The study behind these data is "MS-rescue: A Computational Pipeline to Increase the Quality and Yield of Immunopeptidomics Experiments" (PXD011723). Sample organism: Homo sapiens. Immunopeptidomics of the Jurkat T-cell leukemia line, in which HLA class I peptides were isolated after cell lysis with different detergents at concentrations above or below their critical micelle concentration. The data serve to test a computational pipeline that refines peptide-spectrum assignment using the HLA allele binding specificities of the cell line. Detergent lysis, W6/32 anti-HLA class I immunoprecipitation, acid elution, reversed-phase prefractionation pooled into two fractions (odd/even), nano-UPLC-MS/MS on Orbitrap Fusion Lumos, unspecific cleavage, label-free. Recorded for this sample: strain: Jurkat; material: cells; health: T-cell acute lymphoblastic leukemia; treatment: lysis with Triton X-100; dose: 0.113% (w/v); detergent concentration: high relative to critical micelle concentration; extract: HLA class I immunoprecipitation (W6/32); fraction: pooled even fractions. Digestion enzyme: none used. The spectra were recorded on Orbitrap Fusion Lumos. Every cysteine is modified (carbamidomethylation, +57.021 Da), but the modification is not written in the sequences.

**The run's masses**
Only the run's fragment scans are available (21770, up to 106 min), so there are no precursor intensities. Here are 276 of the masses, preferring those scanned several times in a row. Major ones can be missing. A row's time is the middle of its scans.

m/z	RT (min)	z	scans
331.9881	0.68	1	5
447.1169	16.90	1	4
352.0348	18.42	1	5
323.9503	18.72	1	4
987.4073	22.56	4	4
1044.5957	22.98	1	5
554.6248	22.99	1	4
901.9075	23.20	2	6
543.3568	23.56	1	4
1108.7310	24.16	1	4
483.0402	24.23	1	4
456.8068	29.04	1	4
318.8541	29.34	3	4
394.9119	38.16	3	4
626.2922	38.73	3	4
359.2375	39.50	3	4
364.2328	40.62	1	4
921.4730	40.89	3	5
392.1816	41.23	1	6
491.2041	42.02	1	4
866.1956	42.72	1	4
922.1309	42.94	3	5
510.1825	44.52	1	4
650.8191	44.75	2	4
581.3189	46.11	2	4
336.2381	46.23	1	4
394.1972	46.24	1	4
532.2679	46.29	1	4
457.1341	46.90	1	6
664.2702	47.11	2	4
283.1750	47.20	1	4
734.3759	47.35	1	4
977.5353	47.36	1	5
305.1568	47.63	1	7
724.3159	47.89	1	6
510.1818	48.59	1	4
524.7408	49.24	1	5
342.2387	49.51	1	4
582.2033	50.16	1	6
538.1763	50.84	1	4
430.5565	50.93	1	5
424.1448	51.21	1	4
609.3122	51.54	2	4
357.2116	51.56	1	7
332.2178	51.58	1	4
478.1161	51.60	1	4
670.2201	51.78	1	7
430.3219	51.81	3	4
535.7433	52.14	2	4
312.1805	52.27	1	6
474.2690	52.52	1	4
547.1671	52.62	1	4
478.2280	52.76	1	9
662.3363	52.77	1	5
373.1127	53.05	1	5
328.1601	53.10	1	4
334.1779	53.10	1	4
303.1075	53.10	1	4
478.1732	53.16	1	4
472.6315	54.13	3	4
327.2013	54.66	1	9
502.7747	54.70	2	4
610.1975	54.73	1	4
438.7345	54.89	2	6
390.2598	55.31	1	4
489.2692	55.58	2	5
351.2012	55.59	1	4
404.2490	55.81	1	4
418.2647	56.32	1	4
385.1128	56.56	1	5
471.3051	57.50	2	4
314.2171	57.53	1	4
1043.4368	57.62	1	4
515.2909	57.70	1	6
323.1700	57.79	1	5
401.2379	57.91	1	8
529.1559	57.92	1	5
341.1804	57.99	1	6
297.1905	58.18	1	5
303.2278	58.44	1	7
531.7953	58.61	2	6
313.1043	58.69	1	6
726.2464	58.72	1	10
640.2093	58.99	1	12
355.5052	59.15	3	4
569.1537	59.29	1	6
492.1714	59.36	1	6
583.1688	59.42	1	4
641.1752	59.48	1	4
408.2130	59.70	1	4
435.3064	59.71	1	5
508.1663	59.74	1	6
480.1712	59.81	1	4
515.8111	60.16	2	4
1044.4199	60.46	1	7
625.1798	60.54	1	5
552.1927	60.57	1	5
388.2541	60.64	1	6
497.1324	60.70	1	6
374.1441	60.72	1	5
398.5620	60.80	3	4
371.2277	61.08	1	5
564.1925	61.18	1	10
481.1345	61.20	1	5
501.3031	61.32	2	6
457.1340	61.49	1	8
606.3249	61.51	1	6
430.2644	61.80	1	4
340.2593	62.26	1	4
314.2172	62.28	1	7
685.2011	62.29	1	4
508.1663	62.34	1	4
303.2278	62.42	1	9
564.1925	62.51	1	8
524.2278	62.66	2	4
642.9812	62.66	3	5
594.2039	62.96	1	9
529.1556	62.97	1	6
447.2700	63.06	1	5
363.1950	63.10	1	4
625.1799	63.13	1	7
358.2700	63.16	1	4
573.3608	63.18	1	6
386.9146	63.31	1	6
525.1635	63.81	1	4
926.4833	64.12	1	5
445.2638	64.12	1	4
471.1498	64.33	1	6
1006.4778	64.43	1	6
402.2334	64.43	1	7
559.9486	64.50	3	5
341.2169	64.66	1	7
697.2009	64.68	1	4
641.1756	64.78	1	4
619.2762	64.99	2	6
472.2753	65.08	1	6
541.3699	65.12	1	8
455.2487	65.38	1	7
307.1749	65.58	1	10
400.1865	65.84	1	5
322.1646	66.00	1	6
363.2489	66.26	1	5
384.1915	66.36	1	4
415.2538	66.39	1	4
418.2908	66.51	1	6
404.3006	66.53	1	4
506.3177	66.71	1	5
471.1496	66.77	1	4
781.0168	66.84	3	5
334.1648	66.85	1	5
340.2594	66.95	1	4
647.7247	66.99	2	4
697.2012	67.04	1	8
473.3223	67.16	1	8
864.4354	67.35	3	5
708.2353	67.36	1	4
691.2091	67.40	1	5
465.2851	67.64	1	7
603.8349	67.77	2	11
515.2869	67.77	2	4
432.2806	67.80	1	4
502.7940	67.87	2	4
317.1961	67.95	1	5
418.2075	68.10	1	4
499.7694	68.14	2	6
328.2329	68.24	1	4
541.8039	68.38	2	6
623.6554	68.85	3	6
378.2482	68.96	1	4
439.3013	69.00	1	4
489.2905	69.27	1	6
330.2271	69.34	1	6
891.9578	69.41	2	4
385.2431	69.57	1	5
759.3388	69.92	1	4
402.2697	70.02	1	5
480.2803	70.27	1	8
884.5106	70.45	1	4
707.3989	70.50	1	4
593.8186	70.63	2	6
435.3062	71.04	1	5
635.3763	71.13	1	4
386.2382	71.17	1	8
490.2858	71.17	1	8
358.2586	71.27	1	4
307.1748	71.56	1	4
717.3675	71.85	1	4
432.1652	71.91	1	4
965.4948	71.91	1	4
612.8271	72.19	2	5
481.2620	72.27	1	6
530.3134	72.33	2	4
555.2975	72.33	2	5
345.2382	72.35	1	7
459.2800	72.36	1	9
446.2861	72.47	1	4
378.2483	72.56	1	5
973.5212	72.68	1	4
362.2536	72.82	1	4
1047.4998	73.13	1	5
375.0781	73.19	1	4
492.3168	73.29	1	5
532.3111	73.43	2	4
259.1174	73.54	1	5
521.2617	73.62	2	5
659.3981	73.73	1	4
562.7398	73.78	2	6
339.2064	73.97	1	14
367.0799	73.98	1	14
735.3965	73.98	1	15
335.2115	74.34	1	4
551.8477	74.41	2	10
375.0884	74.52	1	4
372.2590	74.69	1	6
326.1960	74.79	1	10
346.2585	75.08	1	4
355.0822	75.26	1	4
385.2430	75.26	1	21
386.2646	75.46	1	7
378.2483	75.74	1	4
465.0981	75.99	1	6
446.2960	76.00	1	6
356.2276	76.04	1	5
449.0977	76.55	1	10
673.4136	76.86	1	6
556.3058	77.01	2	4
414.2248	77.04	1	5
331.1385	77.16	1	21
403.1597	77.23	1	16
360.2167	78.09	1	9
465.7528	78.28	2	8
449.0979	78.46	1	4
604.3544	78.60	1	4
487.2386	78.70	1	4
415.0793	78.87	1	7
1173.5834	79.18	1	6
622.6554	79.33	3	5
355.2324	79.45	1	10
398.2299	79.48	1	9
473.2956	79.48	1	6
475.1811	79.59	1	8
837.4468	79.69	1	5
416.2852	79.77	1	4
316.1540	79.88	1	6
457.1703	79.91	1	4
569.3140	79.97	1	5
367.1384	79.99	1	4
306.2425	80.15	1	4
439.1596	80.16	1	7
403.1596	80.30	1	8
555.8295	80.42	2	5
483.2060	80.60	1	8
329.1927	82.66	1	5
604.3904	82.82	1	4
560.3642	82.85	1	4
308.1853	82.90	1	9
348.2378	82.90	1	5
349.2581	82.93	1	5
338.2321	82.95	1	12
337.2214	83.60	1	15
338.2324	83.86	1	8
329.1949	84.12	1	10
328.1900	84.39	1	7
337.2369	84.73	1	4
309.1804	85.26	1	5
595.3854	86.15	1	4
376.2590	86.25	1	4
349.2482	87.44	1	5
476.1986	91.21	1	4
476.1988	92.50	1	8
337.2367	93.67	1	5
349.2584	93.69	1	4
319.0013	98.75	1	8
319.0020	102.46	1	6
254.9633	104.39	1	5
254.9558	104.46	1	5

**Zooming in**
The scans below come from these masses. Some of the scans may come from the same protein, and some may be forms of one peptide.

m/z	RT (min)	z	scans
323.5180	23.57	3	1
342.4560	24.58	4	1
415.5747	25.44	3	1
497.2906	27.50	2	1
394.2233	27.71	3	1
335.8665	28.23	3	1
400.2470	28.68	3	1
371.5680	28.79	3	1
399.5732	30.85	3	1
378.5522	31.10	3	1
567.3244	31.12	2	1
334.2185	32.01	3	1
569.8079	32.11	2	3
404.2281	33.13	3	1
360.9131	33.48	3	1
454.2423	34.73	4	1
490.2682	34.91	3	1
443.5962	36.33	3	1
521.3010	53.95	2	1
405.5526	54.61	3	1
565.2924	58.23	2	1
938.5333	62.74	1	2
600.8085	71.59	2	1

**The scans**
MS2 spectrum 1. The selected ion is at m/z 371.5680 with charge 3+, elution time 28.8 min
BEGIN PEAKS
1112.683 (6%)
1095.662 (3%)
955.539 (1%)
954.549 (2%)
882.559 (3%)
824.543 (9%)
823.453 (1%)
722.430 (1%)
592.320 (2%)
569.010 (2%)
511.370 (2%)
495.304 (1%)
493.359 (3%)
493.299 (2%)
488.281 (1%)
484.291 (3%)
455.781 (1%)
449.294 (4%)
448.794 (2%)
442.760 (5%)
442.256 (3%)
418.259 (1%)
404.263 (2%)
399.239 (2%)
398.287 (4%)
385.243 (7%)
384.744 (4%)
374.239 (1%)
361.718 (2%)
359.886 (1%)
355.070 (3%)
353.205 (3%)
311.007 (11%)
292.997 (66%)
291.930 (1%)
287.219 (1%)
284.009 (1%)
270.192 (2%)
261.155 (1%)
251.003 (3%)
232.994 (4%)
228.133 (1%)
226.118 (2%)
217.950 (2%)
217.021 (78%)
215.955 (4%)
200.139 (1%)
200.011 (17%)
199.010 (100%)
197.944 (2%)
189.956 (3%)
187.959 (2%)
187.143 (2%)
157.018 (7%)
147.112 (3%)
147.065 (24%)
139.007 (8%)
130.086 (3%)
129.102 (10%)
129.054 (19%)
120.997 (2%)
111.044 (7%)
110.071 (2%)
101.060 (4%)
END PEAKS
Putative peptide: RLKLNNLNK
Estimated confidence: 0.90
Protein: Shugoshin 2 (SGO2, Q562F6)
Labelled peaks:
147.112 y1
261.155 y2
374.239 y3
488.281 y4
270.192 b2
398.287 b3
511.370 b4
129.102 y1-H2O
130.086 y1-NH3
493.359 b4-H2O
722.430 b6-NH3
361.718 b6-NH3++
418.259 b7-NH3++
1112.683 parent

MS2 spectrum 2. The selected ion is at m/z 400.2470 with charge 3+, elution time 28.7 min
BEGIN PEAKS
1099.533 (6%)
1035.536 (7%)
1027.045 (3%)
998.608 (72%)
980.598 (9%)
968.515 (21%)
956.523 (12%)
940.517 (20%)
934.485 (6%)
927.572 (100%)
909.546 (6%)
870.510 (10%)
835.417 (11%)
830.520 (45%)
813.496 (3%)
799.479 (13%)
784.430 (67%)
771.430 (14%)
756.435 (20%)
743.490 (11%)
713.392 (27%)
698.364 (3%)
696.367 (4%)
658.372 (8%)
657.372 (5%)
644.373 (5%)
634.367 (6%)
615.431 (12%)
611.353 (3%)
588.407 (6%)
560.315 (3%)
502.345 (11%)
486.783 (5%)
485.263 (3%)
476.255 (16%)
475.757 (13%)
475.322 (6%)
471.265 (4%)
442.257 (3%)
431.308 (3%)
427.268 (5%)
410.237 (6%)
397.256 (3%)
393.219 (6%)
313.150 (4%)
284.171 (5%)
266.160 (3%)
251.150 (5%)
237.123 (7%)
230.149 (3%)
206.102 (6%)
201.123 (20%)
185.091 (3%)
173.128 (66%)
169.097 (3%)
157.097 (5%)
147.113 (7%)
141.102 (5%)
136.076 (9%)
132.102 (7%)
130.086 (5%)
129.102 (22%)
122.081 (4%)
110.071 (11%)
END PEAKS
Putative peptide: SLAPSQLAKRK
Estimated confidence: 0.99
Protein: DNA repair and recombination protein RAD54-like (RAD54L, Q92698)
Labelled peaks:
147.113 y1
431.308 y3
502.345 y4
615.431 y5
743.490 y6
830.520 y7
927.572 y8
998.608 y9
201.123 b2
129.102 y1-H2O
130.086 y1-NH3
813.496 y7-NH3
980.598 y9-H2O
173.128 a2
141.102 internal AP-CO
157.097 internal PS-CO
169.097 internal AP
185.091 internal PS
313.150 internal PSQ
Probable second peptide in the scan: KLANPSIVTKK, 3+, precursor 400.26. Ions: b4 427.268, y4 475.322, y5 588.407, b6 611.353

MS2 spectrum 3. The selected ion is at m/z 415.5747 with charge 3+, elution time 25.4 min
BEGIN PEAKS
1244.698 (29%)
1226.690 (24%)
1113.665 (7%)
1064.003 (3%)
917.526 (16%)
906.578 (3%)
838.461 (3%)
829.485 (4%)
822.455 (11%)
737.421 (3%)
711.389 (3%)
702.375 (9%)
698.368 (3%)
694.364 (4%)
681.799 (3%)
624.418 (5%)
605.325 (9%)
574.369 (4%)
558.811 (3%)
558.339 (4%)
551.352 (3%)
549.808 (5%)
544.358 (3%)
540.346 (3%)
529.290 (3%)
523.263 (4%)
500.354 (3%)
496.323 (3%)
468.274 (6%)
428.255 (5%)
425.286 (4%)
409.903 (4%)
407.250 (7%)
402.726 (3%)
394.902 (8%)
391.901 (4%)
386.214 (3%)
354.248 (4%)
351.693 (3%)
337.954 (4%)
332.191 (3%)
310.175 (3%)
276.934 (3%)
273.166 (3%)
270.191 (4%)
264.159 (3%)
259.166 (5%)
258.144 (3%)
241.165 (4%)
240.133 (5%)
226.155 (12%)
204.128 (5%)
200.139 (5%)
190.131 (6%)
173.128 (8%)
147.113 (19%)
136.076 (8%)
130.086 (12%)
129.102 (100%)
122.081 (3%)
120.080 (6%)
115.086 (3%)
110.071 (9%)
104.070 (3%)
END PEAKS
Putative peptide: RIHTGEKLYK
Estimated confidence: 0.75
Not ruled out: RLHTGEKLYK (confidence 0.20)
Mass alone cannot separate the I and L versions.
Protein: Zinc finger protein 766 (ZNF766, Q5HY98) (or a close relative)
Labelled peaks (first sequence):
147.113 y1
310.175 y2
551.352 y4
737.421 y6
838.461 y7
270.191 b2
407.250 b3
204.128 b3++
694.364 b6
822.455 b7
468.274 b8++
549.808 b9++
129.102 y1-H2O
130.086 y1-NH3
332.191 y5-NH3++
402.726 b7-H2O++
917.526 b8-H2O
409.903 parent-NH3+++
110.071 imm H
136.076 imm Y

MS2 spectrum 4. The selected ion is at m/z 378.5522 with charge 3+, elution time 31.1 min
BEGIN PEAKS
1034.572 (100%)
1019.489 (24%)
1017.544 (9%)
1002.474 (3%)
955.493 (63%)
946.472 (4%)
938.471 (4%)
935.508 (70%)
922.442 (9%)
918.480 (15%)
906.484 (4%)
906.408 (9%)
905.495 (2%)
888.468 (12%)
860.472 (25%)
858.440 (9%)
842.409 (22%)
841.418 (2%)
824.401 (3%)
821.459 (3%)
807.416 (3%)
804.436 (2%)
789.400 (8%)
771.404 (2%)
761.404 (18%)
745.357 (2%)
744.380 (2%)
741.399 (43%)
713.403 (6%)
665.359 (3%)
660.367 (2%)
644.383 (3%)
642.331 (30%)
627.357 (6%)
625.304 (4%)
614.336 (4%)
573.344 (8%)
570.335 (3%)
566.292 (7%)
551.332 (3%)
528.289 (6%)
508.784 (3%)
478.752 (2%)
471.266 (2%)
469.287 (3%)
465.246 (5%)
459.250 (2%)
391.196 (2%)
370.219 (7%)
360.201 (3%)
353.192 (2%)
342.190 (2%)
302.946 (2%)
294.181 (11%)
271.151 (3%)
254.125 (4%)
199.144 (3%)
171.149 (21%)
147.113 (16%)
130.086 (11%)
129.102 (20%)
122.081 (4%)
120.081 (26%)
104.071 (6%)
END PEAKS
Putative peptide: VVNRVTGNFK
Estimated confidence: 0.99
Protein: Lamina-associated polypeptide 2, isoforms beta/gamma (TMPO, P42167)
Labelled peaks:
147.113 y1
294.181 y2
465.246 y4
566.292 y5
665.359 y6
821.459 y7
935.508 y8
1034.572 y9
199.144 b2
469.287 b4
129.102 y1-H2O
130.086 y1-NH3
391.196 y3-NH3
804.436 y7-NH3
918.480 y8-NH3
459.250 y8-H2O++
1017.544 y9-NH3
508.784 y9-H2O++
551.332 b5-NH3
171.149 a2
271.151 internal NR
370.219 internal VNR
471.266 internal NRVT
120.081 imm F

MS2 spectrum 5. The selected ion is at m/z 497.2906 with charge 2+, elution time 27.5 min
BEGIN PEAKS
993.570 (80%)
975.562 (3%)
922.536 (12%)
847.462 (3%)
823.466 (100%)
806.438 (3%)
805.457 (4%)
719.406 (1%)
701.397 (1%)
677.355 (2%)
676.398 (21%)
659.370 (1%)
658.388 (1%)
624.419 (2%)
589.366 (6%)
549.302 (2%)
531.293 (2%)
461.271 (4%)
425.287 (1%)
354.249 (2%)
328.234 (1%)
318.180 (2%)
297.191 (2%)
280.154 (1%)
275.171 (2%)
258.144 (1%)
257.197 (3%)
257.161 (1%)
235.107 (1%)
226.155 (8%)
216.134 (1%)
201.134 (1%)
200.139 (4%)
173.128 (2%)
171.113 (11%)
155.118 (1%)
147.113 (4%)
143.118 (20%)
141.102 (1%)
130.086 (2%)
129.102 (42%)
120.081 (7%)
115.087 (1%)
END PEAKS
Putative peptide: AVFSKSVQK
Estimated confidence: 0.99
Protein: Breast cancer type 1 susceptibility protein (BRCA1, P38398)
Labelled peaks:
147.113 y1
275.171 y2
461.271 y4
589.366 y5
676.398 y6
823.466 y7
922.536 y8
171.113 b2
318.180 b3
719.406 b7
847.462 b8
129.102 y1-H2O
130.086 y1-NH3
257.161 y2-H2O
258.144 y2-NH3
658.388 y6-H2O
659.370 y6-NH3
805.457 y7-H2O
806.438 y7-NH3
701.397 b7-H2O
143.118 a2
993.570 parent
216.134 internal SK
235.107 internal FS
120.081 imm F

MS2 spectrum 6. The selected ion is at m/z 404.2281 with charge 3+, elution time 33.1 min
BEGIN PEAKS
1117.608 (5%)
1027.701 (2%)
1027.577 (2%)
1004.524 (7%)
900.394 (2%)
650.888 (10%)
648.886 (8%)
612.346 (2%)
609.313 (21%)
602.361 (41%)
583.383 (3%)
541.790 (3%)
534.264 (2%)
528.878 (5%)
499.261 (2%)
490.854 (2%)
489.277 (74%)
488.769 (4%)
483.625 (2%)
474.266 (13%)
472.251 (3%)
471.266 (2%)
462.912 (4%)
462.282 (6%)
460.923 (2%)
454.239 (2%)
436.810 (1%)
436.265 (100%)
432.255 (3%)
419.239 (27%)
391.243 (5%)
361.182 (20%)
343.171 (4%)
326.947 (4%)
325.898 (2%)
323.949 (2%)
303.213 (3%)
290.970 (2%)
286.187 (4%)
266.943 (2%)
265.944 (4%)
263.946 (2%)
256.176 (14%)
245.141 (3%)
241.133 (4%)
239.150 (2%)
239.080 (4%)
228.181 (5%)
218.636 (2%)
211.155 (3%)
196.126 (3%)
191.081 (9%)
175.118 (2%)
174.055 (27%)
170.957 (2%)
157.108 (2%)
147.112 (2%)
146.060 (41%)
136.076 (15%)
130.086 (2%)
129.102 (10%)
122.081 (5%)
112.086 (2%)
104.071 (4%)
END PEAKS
Putative peptide: no reliable match

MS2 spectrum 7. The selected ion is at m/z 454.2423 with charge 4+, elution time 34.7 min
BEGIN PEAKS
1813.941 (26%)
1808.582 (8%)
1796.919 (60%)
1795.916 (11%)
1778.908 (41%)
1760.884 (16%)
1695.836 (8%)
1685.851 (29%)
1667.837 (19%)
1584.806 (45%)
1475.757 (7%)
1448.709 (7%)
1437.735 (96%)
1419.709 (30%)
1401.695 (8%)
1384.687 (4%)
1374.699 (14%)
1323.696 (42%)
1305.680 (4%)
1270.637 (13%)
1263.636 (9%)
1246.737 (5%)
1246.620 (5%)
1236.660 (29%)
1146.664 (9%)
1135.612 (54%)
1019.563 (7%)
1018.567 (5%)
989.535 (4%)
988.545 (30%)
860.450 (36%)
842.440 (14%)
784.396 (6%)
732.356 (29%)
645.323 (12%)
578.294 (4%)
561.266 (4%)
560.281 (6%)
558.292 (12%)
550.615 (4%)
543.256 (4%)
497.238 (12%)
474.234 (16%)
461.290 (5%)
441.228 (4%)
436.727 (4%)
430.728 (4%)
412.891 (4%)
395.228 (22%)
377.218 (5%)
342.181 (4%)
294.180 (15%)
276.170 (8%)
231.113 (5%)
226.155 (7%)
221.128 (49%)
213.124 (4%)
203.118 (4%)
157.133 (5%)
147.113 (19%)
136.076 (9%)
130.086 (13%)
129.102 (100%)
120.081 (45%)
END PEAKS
Putative peptide: KTFNSTFKKSSYTFK
Estimated confidence: 0.99
Protein: Neuropilin and tolloid-like protein 2 (NETO2, Q8NC67)
Labelled peaks:
147.113 y1
294.180 y2
395.228 y3
558.292 y4
645.323 y5
732.356 y6
860.450 y7
430.728 y7++
988.545 y8
1135.612 y9
1236.660 y10
412.891 y10+++
1323.696 y11
1437.735 y12
1584.806 y13
1685.851 y14
377.218 b3
578.294 b5
1667.837 b14
129.102 y1-H2O
130.086 y1-NH3
276.170 y2-H2O
842.440 y7-H2O
1305.680 y11-H2O
784.396 y13-NH3++
213.124 b2-NH3
474.234 b4-NH3
560.281 b5-H2O
561.266 b5-NH3
1813.941 parent
120.081 imm F
136.076 imm Y

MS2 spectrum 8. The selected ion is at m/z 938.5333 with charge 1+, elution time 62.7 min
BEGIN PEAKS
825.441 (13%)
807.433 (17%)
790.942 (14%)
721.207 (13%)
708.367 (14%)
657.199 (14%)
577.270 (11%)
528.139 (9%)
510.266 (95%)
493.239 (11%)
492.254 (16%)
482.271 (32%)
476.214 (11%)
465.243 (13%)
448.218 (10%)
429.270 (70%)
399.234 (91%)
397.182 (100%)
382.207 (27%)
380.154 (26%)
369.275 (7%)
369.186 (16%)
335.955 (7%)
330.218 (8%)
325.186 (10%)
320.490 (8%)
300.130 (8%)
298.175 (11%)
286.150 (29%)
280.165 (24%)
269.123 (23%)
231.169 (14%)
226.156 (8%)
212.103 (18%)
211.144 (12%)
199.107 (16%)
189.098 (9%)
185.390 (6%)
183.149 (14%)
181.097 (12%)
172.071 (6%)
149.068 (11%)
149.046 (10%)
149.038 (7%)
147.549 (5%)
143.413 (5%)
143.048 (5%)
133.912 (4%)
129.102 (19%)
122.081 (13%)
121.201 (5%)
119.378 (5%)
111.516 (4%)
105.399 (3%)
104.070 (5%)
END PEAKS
Putative peptide: LPNGQPTVL
Estimated confidence: 0.99
Protein: Forkhead box protein P4 (FOXP4, Q8IVH2)
Labelled peaks:
231.169 y2
429.270 y4
825.441 y8
211.144 b2
325.186 b3
382.207 b4
510.266 b5
708.367 b7
807.433 b8
492.254 b5-H2O
493.239 b5-NH3
183.149 a2
482.271 a5
269.123 internal PNG
280.165 internal PTV-H2O
298.175 internal PTV
300.130 internal NGQ
397.182 internal PNGQ

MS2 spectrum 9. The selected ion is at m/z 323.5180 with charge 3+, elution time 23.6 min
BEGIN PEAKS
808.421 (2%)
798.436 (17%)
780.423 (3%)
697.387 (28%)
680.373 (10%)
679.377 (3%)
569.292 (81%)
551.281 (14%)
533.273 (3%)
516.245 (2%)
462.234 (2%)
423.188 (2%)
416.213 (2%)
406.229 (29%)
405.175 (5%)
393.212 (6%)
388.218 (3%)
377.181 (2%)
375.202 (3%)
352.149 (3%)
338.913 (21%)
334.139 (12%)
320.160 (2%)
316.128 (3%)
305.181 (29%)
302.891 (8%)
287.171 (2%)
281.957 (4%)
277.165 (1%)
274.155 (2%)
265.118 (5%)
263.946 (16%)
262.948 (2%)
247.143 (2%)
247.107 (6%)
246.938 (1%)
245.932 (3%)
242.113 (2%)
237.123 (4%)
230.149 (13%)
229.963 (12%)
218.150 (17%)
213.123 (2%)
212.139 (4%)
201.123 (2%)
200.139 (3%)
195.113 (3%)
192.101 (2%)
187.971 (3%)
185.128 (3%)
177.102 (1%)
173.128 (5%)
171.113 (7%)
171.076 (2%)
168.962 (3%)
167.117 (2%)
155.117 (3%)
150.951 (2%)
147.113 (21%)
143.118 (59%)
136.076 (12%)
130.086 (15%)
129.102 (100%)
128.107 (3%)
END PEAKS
Putative peptide: AVTKYTSAK
Estimated confidence: 0.99
Protein: Histone H2B type 1-K (H2BC12, O60814) (or a close relative)
Labelled peaks:
147.113 y1
218.150 y2
305.181 y3
406.229 y4
569.292 y5
697.387 y6
798.436 y7
171.113 b2
129.102 y1-H2O
130.086 y1-NH3
200.139 y2-H2O
201.123 y2-NH3
287.171 y3-H2O
388.218 y4-H2O
551.281 y5-H2O
679.377 y6-H2O
780.423 y7-H2O
143.118 a2
212.139 internal TK-H2O
230.149 internal TK
237.123 internal YT-CO
247.107 internal YT-H2O
265.118 internal YT
334.139 internal YTS-H2O
352.149 internal YTS
375.202 internal TKY-H2O
393.212 internal TKY
423.188 internal YTSA
136.076 imm Y

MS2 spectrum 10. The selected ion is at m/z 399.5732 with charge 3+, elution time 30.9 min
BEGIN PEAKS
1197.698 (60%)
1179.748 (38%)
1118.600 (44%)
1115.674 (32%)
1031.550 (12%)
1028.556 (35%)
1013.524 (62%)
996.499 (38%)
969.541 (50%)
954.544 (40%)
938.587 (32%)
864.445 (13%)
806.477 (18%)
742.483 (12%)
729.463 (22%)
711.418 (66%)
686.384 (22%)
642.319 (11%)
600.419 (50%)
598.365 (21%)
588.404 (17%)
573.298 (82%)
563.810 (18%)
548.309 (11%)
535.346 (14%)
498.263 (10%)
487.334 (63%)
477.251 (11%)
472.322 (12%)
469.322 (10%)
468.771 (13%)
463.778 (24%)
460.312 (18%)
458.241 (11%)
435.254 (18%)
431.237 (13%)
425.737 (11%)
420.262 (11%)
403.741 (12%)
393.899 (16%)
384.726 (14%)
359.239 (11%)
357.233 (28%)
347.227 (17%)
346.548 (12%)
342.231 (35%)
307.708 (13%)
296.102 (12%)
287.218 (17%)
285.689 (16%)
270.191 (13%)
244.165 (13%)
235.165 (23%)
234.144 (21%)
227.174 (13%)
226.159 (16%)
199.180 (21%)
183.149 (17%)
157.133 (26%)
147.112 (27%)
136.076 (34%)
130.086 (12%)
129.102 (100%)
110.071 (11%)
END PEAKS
Putative peptide: KVYAM(+15.99)KLLSK
Estimated confidence: 0.99
Protein: Rho-associated protein kinase 1 (ROCK1, Q13464) (or a close relative)
Labelled peaks:
147.112 y1
234.144 y2
347.227 y3
460.312 y4
588.404 y5
806.477 y7
403.741 y7++
969.541 y8
129.102 y1-H2O
130.086 y1-NH3
742.483 y7-CH4SO
393.899 parent-NH3+++
136.076 imm Y

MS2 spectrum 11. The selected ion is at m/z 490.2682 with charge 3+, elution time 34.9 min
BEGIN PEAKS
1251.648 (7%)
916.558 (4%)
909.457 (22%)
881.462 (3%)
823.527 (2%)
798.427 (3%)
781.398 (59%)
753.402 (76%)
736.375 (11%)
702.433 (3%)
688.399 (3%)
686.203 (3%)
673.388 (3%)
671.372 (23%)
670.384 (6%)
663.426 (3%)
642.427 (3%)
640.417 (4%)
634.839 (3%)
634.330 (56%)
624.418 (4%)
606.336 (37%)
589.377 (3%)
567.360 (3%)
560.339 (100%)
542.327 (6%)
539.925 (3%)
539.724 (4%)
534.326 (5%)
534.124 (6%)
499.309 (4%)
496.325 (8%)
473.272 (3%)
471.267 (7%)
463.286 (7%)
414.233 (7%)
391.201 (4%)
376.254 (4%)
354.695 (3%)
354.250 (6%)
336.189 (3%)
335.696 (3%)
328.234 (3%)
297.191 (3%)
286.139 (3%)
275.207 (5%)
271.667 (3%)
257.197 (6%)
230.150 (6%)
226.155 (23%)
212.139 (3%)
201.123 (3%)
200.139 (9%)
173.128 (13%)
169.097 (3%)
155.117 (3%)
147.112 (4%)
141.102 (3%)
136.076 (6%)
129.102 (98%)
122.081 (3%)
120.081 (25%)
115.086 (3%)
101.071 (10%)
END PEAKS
Putative peptide: SIRNYFQPSTKK
Estimated confidence: 0.99
Protein: Nibrin (NBN, O60934)
Labelled peaks:
147.112 y1
275.207 y2
376.254 y3
463.286 y4
560.339 y5
688.399 y6
634.839 y10++
201.123 b2
471.267 b4
634.330 b5
781.398 b6
391.201 b6++
909.457 b7
129.102 y1-H2O
257.197 y2-H2O
542.327 y5-H2O
271.667 y5-H2O++
670.384 y6-H2O
671.372 y6-NH3
335.696 y6-H2O++
336.189 y6-NH3++
1251.648 y10-NH3
173.128 a2
606.336 a5
753.402 a6
881.462 a7
212.139 internal TK-H2O
230.150 internal TK
286.139 internal PST
414.233 internal PSTK
101.071 imm Q
120.081 imm F
136.076 imm Y

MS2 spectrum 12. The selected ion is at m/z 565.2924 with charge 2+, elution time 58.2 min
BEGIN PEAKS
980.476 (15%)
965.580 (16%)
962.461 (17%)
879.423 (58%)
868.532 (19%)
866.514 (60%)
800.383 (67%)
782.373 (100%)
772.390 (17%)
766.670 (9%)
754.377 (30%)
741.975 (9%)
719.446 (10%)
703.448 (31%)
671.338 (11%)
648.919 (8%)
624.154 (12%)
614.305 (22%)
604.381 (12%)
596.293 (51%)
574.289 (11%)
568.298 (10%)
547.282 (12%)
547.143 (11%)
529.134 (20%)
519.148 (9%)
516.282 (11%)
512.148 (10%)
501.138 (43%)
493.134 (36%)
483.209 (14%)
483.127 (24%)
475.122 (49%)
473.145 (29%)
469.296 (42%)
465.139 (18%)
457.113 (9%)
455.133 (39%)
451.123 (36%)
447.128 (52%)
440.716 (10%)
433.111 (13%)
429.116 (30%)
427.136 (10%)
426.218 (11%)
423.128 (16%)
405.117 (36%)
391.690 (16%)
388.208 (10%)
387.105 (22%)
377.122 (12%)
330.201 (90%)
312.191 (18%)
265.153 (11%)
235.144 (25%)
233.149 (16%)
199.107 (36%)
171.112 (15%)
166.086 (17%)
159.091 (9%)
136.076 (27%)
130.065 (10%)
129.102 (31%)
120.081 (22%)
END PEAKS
Putative peptide: EPHHIWPTL
Estimated confidence: 0.90
Protein: Pre-mRNA-processing-splicing factor 8 (PRPF8, Q6P2Q9)
Labelled peaks:
233.149 y2
330.201 y3
516.282 y4
614.305 b5
800.383 b6
312.191 y3-H2O
483.209 b4-H2O
596.293 b5-H2O
782.373 b6-H2O
391.690 b6-H2O++
879.423 b7-H2O
980.476 b8-H2O
199.107 a2
772.390 a6
388.208 internal HHI
574.289 internal HHIW
671.338 internal PHHIW
159.091 imm W

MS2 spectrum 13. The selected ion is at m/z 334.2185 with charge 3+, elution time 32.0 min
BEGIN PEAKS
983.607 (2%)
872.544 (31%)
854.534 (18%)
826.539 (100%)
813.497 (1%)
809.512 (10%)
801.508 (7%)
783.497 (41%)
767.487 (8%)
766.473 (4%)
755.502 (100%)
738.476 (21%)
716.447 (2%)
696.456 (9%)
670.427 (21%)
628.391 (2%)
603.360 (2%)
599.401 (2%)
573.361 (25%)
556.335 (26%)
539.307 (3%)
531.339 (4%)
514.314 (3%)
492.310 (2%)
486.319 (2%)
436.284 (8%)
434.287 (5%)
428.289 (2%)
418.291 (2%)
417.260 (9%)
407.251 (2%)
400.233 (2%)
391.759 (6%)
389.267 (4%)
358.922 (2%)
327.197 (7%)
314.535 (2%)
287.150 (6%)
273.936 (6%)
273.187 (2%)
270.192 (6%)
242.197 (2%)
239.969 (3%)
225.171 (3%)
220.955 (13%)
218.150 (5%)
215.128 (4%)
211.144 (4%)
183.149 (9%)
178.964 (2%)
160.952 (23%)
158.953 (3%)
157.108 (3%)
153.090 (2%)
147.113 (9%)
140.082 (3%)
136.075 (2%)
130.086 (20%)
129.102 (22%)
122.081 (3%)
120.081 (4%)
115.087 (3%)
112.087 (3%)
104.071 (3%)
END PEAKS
Putative peptide: RLFRPLAK
Estimated confidence: 0.99
Protein: Ceramide synthase 1 (CERS1, P27544)
Labelled peaks:
147.113 y1
218.150 y2
428.289 y4
270.192 b2
417.260 b3
573.361 b4
783.497 b6
854.534 b7
129.102 y1-H2O
130.086 y1-NH3
400.233 b3-NH3
556.335 b4-NH3
327.197 b5-NH3++
766.473 b6-NH3
242.197 a2
389.267 a3
755.502 a6
826.539 a7
514.314 internal LFRP
112.087 imm R-NH3
120.081 imm F

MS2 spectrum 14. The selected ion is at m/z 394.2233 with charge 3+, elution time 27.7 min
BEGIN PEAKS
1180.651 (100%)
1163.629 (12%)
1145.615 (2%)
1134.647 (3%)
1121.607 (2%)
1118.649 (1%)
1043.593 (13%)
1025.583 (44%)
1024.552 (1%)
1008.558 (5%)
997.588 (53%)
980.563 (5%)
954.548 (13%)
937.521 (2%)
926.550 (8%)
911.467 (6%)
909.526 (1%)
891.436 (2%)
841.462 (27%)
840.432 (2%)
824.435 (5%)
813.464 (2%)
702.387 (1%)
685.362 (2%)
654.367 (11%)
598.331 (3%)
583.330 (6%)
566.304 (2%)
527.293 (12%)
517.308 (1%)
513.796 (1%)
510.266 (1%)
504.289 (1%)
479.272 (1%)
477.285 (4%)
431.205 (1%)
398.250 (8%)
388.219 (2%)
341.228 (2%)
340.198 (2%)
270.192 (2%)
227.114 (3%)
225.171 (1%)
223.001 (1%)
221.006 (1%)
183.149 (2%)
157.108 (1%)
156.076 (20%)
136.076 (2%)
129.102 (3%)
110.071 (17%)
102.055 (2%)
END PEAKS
Putative peptide: RIAGEASRLAH
Estimated confidence: 0.99
Protein: Histone H2B type 1-K (H2BC12, O60814) (or a close relative)
Labelled peaks:
156.076 y1
227.114 y2
340.198 y3
583.330 y5
654.367 y6
840.432 y8
911.467 y9
1024.552 y10
270.192 b2
341.228 b3
398.250 b4
527.293 b5
598.331 b6
685.362 b7
841.462 b8
954.548 b9
1025.583 b10
479.272 y4-NH3
566.304 y5-NH3
510.266 b5-NH3
824.435 b8-NH3
937.521 b9-NH3
1008.558 b10-NH3
504.289 b10-H2O++
813.464 a8
926.550 a9
997.588 a10
388.219 parent-H2O+++
1180.651 parent
102.055 imm E
110.071 imm H

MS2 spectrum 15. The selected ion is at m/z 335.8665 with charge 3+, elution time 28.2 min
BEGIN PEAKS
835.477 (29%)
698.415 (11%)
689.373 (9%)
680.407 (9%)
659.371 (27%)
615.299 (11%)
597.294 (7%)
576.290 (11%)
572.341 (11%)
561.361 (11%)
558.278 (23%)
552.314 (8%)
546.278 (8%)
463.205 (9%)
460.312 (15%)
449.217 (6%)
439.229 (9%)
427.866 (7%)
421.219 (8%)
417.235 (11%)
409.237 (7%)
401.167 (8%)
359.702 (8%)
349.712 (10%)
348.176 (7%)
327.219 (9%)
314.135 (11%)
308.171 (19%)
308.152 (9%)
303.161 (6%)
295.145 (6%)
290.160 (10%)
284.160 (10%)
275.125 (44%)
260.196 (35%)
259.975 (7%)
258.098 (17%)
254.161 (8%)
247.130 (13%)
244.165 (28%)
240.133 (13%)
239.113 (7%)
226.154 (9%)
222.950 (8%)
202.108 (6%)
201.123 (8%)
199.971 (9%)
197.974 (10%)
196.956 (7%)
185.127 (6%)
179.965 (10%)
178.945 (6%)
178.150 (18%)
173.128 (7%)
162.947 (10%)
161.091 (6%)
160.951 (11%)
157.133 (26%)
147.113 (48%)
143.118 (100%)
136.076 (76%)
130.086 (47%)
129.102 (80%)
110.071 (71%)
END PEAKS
Putative peptide: GLHHTSLLK
Estimated confidence: 0.99
Protein: Sphingomyelin phosphodiesterase 4 (SMPD4, Q9NXE4)
Labelled peaks:
147.113 y1
260.196 y2
460.312 y4
561.361 y5
698.415 y6
349.712 y6++
835.477 y7
308.171 b3
546.278 b5
129.102 y1-H2O
130.086 y1-NH3
680.407 y6-H2O
409.237 y7-H2O++
290.160 b3-H2O
615.299 b6-H2O
308.152 b6-H2O++
143.118 a2
173.128 internal SL-CO
201.123 internal SL
239.113 internal HT
247.130 internal HH-CO
275.125 internal HH
439.229 internal HTSL
463.205 internal HHTS
110.071 imm H

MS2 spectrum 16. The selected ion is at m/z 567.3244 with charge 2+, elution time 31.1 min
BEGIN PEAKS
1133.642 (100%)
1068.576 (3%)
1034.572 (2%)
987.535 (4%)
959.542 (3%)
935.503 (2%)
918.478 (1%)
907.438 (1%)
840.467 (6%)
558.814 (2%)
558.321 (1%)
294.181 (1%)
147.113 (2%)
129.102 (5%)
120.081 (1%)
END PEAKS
The same neutral mass as scan 4, in a different charge state and at about the same time. The peaks in common include that scan's y1, y2, y8 and y9.
Putative peptide: VVNRVTGNFK
Estimated confidence: 0.90
Protein: Lamina-associated polypeptide 2, isoforms beta/gamma (TMPO, P42167)
Labelled peaks:
147.113 y1
294.181 y2
935.503 y8
1034.572 y9
840.467 b8
987.535 b9
129.102 y1-H2O
918.478 y8-NH3
959.542 a9
558.321 parent-H2O++
558.814 parent-NH3++
1133.642 parent
120.081 imm F

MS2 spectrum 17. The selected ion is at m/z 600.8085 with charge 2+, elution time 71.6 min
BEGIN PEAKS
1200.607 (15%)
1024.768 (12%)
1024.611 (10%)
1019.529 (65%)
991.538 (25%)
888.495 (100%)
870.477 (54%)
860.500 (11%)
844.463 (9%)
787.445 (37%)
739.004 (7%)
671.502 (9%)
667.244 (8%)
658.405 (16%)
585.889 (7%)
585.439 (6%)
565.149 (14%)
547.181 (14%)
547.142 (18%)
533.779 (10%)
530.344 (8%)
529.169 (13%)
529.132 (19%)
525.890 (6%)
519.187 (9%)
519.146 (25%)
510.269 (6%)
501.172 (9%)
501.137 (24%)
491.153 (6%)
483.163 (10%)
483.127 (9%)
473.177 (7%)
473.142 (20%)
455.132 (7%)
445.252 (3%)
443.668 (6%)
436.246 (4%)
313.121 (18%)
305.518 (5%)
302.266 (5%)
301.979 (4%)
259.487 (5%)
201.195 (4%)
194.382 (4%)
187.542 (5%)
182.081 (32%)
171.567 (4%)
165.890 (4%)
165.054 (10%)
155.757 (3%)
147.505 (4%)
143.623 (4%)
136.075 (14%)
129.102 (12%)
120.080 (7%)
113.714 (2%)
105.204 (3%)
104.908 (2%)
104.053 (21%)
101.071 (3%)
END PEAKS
Putative peptide: FRLLQETMY
Estimated confidence: 0.99
Protein: G2/mitotic-specific cyclin-B1 (CCNB1, P14635)
Labelled peaks:
182.081 y1
313.121 y2
530.344 b4
658.405 b5
787.445 b6
888.495 b7
1019.529 b8
510.269 b8++
870.477 b7-H2O
860.500 a7
991.538 a8
1200.607 parent
101.071 imm Q
104.053 imm M
120.080 imm F
136.075 imm Y

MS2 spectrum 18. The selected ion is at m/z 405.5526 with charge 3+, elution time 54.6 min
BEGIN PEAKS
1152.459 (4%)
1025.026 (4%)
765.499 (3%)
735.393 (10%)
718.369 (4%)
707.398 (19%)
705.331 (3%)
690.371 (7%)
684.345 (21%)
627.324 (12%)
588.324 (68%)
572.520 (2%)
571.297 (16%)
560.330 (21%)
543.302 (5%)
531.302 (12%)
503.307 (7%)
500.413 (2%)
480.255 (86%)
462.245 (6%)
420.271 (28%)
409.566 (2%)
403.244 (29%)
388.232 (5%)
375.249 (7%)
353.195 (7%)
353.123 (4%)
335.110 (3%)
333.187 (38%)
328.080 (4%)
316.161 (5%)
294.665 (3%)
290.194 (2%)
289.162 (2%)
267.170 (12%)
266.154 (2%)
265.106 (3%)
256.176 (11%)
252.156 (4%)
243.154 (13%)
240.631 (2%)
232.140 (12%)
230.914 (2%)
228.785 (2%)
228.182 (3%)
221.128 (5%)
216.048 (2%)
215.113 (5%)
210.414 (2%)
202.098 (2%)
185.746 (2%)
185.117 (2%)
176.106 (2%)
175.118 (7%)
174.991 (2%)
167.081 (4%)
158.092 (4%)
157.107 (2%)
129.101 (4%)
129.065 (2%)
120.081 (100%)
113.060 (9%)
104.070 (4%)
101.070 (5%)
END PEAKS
Putative peptide: RVFQGFFTGR
Estimated confidence: 0.99
Protein: Kinesin-like protein KIF20A (KIF20A, O95235)
Labelled peaks:
175.118 y1
232.140 y2
333.187 y3
480.255 y4
240.631 y4++
627.324 y5
684.345 y6
256.176 b2
403.244 b3
531.302 b4
266.154 b4++
588.324 b5
294.665 b5++
735.393 b6
157.107 y1-H2O
158.092 y1-NH3
215.113 y2-NH3
316.161 y3-NH3
462.245 y4-H2O
120.081 b2-NH3++
571.297 b5-NH3
718.369 b6-NH3
228.182 a2
375.249 a3
503.307 a4
560.330 a5
707.398 a6
101.070 imm Q

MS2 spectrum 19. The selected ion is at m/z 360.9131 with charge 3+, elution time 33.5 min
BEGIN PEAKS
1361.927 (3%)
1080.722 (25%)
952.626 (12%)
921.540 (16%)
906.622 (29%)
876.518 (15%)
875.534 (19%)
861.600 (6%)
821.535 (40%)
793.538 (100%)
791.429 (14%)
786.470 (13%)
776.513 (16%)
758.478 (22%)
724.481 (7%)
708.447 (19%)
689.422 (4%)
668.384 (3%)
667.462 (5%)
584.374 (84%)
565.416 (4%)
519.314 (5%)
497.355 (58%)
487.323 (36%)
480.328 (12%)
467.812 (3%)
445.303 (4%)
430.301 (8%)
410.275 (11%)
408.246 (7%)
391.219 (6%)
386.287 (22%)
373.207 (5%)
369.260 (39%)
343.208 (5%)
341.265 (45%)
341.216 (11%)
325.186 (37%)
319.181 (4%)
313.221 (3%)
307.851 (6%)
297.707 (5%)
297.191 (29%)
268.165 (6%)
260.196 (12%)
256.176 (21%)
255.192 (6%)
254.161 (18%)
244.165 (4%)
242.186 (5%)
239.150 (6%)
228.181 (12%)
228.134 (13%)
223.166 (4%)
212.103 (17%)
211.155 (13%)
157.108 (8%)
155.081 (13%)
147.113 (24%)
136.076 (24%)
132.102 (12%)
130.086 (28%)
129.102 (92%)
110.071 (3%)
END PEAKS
Putative peptide: RVLKPGGLLK
Estimated confidence: 0.99
Protein: Ribosomal RNA-processing protein 8 (RRP8, O43159)
Labelled peaks:
147.113 y1
260.196 y2
430.301 y4
487.323 y5
244.165 y5++
584.374 y6
256.176 b2
369.260 b3
497.355 b4
297.707 b5++
708.447 b7
821.535 b8
467.812 b9++
129.102 y1-H2O
130.086 y1-NH3
242.186 y2-H2O
239.150 b2-NH3
480.328 b4-NH3
228.181 a2
341.265 a3
793.538 a8
1080.722 parent
212.103 internal PGG
228.134 internal GGL
325.186 internal PGGL
341.216 internal GGLL

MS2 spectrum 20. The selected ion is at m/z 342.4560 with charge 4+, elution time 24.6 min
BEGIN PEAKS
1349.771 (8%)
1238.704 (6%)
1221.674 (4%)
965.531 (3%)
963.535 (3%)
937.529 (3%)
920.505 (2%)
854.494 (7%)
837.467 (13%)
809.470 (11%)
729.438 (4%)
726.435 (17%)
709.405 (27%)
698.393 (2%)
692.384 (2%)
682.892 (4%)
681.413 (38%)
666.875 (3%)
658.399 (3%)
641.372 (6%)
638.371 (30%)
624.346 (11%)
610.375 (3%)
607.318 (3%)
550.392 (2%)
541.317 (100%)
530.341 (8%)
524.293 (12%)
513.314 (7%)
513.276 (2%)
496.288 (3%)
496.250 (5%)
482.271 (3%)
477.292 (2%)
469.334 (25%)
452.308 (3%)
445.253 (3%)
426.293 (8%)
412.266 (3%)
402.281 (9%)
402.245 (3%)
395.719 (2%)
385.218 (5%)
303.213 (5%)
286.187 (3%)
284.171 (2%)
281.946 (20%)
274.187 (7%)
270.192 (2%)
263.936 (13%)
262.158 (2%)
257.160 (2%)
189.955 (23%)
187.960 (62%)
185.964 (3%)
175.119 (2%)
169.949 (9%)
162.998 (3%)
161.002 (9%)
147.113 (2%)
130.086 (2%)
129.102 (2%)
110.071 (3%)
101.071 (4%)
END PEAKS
Putative peptide: RLRDPAQQVRK
Estimated confidence: 0.99
Protein: Condensin complex subunit 1 (NCAPD2, Q15021)
Labelled peaks:
147.113 y1
303.213 y2
402.281 y3
530.341 y4
658.399 y5
729.438 y6
270.192 b2
426.293 b3
541.317 b4
638.371 b5
709.405 b6
837.467 b7
965.531 b8
129.102 y1-H2O
130.086 y1-NH3
286.187 y2-NH3
513.314 y4-NH3
257.160 y4-NH3++
641.372 y5-NH3
524.293 b4-NH3
262.158 b4-H2O++
692.384 b6-NH3
610.375 a5
681.413 a6
809.470 a7
937.529 a8
385.218 internal LRD
482.271 internal LRDP
101.071 imm Q

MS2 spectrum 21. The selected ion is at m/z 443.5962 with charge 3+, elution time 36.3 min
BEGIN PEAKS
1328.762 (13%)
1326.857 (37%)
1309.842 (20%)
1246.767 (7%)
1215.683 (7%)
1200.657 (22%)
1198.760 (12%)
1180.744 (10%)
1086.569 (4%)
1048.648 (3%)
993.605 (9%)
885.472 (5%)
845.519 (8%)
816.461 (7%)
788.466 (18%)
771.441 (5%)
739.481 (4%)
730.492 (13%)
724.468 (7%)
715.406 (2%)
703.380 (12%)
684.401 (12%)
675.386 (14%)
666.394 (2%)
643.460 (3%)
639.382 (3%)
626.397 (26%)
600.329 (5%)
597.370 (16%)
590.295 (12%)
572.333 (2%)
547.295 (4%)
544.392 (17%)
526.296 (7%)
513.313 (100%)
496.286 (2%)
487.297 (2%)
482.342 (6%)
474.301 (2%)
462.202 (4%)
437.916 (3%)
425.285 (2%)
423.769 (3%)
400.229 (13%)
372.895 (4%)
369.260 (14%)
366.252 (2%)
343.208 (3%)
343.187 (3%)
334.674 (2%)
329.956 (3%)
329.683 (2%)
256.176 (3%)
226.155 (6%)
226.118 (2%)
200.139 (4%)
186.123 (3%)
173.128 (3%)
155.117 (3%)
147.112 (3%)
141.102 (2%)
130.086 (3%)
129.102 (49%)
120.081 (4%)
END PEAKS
Putative peptide: KM(+15.99)ADKILPQRI
Estimated confidence: 0.98
Protein: SWI/SNF-related matrix-associated actin-dependent regulator of chromatin subfamily D member 1 (SMARCD1, Q96GM5) (or a close relative)
Labelled peaks:
513.313 y4
626.397 y5
739.481 y6
462.202 b4
590.295 b5
703.380 b6
816.461 b7
496.286 y4-NH3
526.296 b5-CH4SO
639.382 b6-CH4SO
343.187 b6-H2O++
675.386 a6
788.466 a7
437.916 parent-NH3+++
1328.762 parent
Probable second peptide in the scan: RVLIDSVLRKK, 3+, precursor 442.96. Ions: y1 147.112, b2 256.176, b3 369.260, b4 482.342, y4 544.392, b5 597.370, y5 643.460, b6 684.401, y6 730.492, y7 845.519, b10 1180.744

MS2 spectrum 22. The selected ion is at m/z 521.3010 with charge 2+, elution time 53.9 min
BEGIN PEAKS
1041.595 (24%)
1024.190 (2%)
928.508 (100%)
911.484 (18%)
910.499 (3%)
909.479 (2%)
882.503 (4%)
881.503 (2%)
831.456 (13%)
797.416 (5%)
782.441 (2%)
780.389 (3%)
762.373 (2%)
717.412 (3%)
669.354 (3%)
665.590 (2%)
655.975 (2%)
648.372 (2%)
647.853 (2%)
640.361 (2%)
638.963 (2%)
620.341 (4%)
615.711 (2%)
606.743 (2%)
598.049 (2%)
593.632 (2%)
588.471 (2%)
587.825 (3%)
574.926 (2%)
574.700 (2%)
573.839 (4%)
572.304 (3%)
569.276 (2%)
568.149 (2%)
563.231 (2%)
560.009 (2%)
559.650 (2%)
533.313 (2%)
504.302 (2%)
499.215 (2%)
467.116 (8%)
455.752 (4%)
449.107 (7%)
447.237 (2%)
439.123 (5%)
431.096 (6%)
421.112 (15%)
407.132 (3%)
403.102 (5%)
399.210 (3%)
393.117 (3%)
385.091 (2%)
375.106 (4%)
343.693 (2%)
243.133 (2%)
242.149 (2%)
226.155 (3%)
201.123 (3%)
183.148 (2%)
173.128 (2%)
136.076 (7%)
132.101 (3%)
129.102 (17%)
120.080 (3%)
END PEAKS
Putative peptide: IPNEKSLQL
Estimated confidence: 0.99
Protein: Mimecan (OGN, P20774)
Labelled peaks:
132.101 y1
717.412 y6
831.456 y7
928.508 y8
669.354 b6
782.441 b7
910.499 b8
455.752 b8++
242.149 y2-H2O
243.133 y2-NH3
911.484 y8-NH3
447.237 b8-NH3++
183.148 a2
882.503 a8
1041.595 parent
173.128 internal SL-CO
201.123 internal SL

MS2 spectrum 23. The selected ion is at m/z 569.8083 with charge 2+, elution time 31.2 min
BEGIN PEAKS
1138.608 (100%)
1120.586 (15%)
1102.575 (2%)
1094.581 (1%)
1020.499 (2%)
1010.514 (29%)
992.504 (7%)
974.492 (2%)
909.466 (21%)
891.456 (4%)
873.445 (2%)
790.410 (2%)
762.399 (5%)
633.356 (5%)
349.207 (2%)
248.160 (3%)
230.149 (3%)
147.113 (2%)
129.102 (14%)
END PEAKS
Putative peptide: KTFEGNLTTK
Estimated confidence: 0.99
Protein: Pre-mRNA-processing-splicing factor 8 (PRPF8, Q6P2Q9)
Labelled peaks:
147.113 y1
248.160 y2
349.207 y3
633.356 y6
762.399 y7
909.466 y8
1010.514 y9
230.149 b2
790.410 b7
891.456 b8
992.504 b9
129.102 y1-H2O
873.445 b8-H2O
974.492 b9-H2O
1138.608 parent

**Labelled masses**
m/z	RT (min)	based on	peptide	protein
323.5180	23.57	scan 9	AVTKYTSAK	H2BC12 (or a close relative)
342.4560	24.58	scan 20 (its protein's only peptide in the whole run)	RLRDPAQQVRK	NCAPD2 (rests on one peptide)
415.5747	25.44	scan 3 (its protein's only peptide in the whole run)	RIHTGEKLYK (I or L uncertain)	ZNF766 (or a close relative) (rests on one peptide)
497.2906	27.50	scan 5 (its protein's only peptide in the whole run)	AVFSKSVQK	BRCA1 (rests on one peptide)
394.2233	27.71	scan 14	RIAGEASRLAH	H2BC12 (or a close relative)
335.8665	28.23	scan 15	GLHHTSLLK	SMPD4
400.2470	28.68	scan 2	SLAPSQLAKRK	RAD54L
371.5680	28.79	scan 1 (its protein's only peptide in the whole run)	RLKLNNLNK	SGO2 (rests on one peptide)
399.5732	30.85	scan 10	KVYAM(+15.99)KLLSK	ROCK1 (or a close relative)
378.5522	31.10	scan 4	VVNRVTGNFK	TMPO
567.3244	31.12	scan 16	VVNRVTGNFK	TMPO
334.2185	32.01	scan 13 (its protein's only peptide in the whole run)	RLFRPLAK	CERS1 (rests on one peptide)
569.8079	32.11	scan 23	KTFEGNLTTK	PRPF8
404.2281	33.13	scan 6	not assigned	-
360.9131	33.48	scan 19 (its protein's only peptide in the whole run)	RVLKPGGLLK	RRP8 (rests on one peptide)
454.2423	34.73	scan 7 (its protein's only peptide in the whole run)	KTFNSTFKKSSYTFK	NETO2 (rests on one peptide)
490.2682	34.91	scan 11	SIRNYFQPSTKK	NBN
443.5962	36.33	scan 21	KM(+15.99)ADKILPQRI	SMARCD1 (or a close relative)
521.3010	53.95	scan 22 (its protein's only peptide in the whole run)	IPNEKSLQL	OGN (rests on one peptide)
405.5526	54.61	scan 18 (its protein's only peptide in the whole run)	RVFQGFFTGR	KIF20A (rests on one peptide)
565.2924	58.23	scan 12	EPHHIWPTL	PRPF8
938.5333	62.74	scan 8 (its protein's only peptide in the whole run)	LPNGQPTVL	FOXP4 (rests on one peptide)
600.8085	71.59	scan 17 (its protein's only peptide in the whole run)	FRLLQETMY	CCNB1 (rests on one peptide)

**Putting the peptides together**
- Scans 9 and 14: 2 peptides of Histone H2B type 1-K (H2BC12, O60814). These scans cover residues 73-83 and 118-126 of its 126 residues. Each could also come from a close relative.
- Scans 12 and 23: 2 peptides of Pre-mRNA-processing-splicing factor 8 (PRPF8, Q6P2Q9). These scans cover residues 1792-1801 and 1963-1971 of its 2335 residues.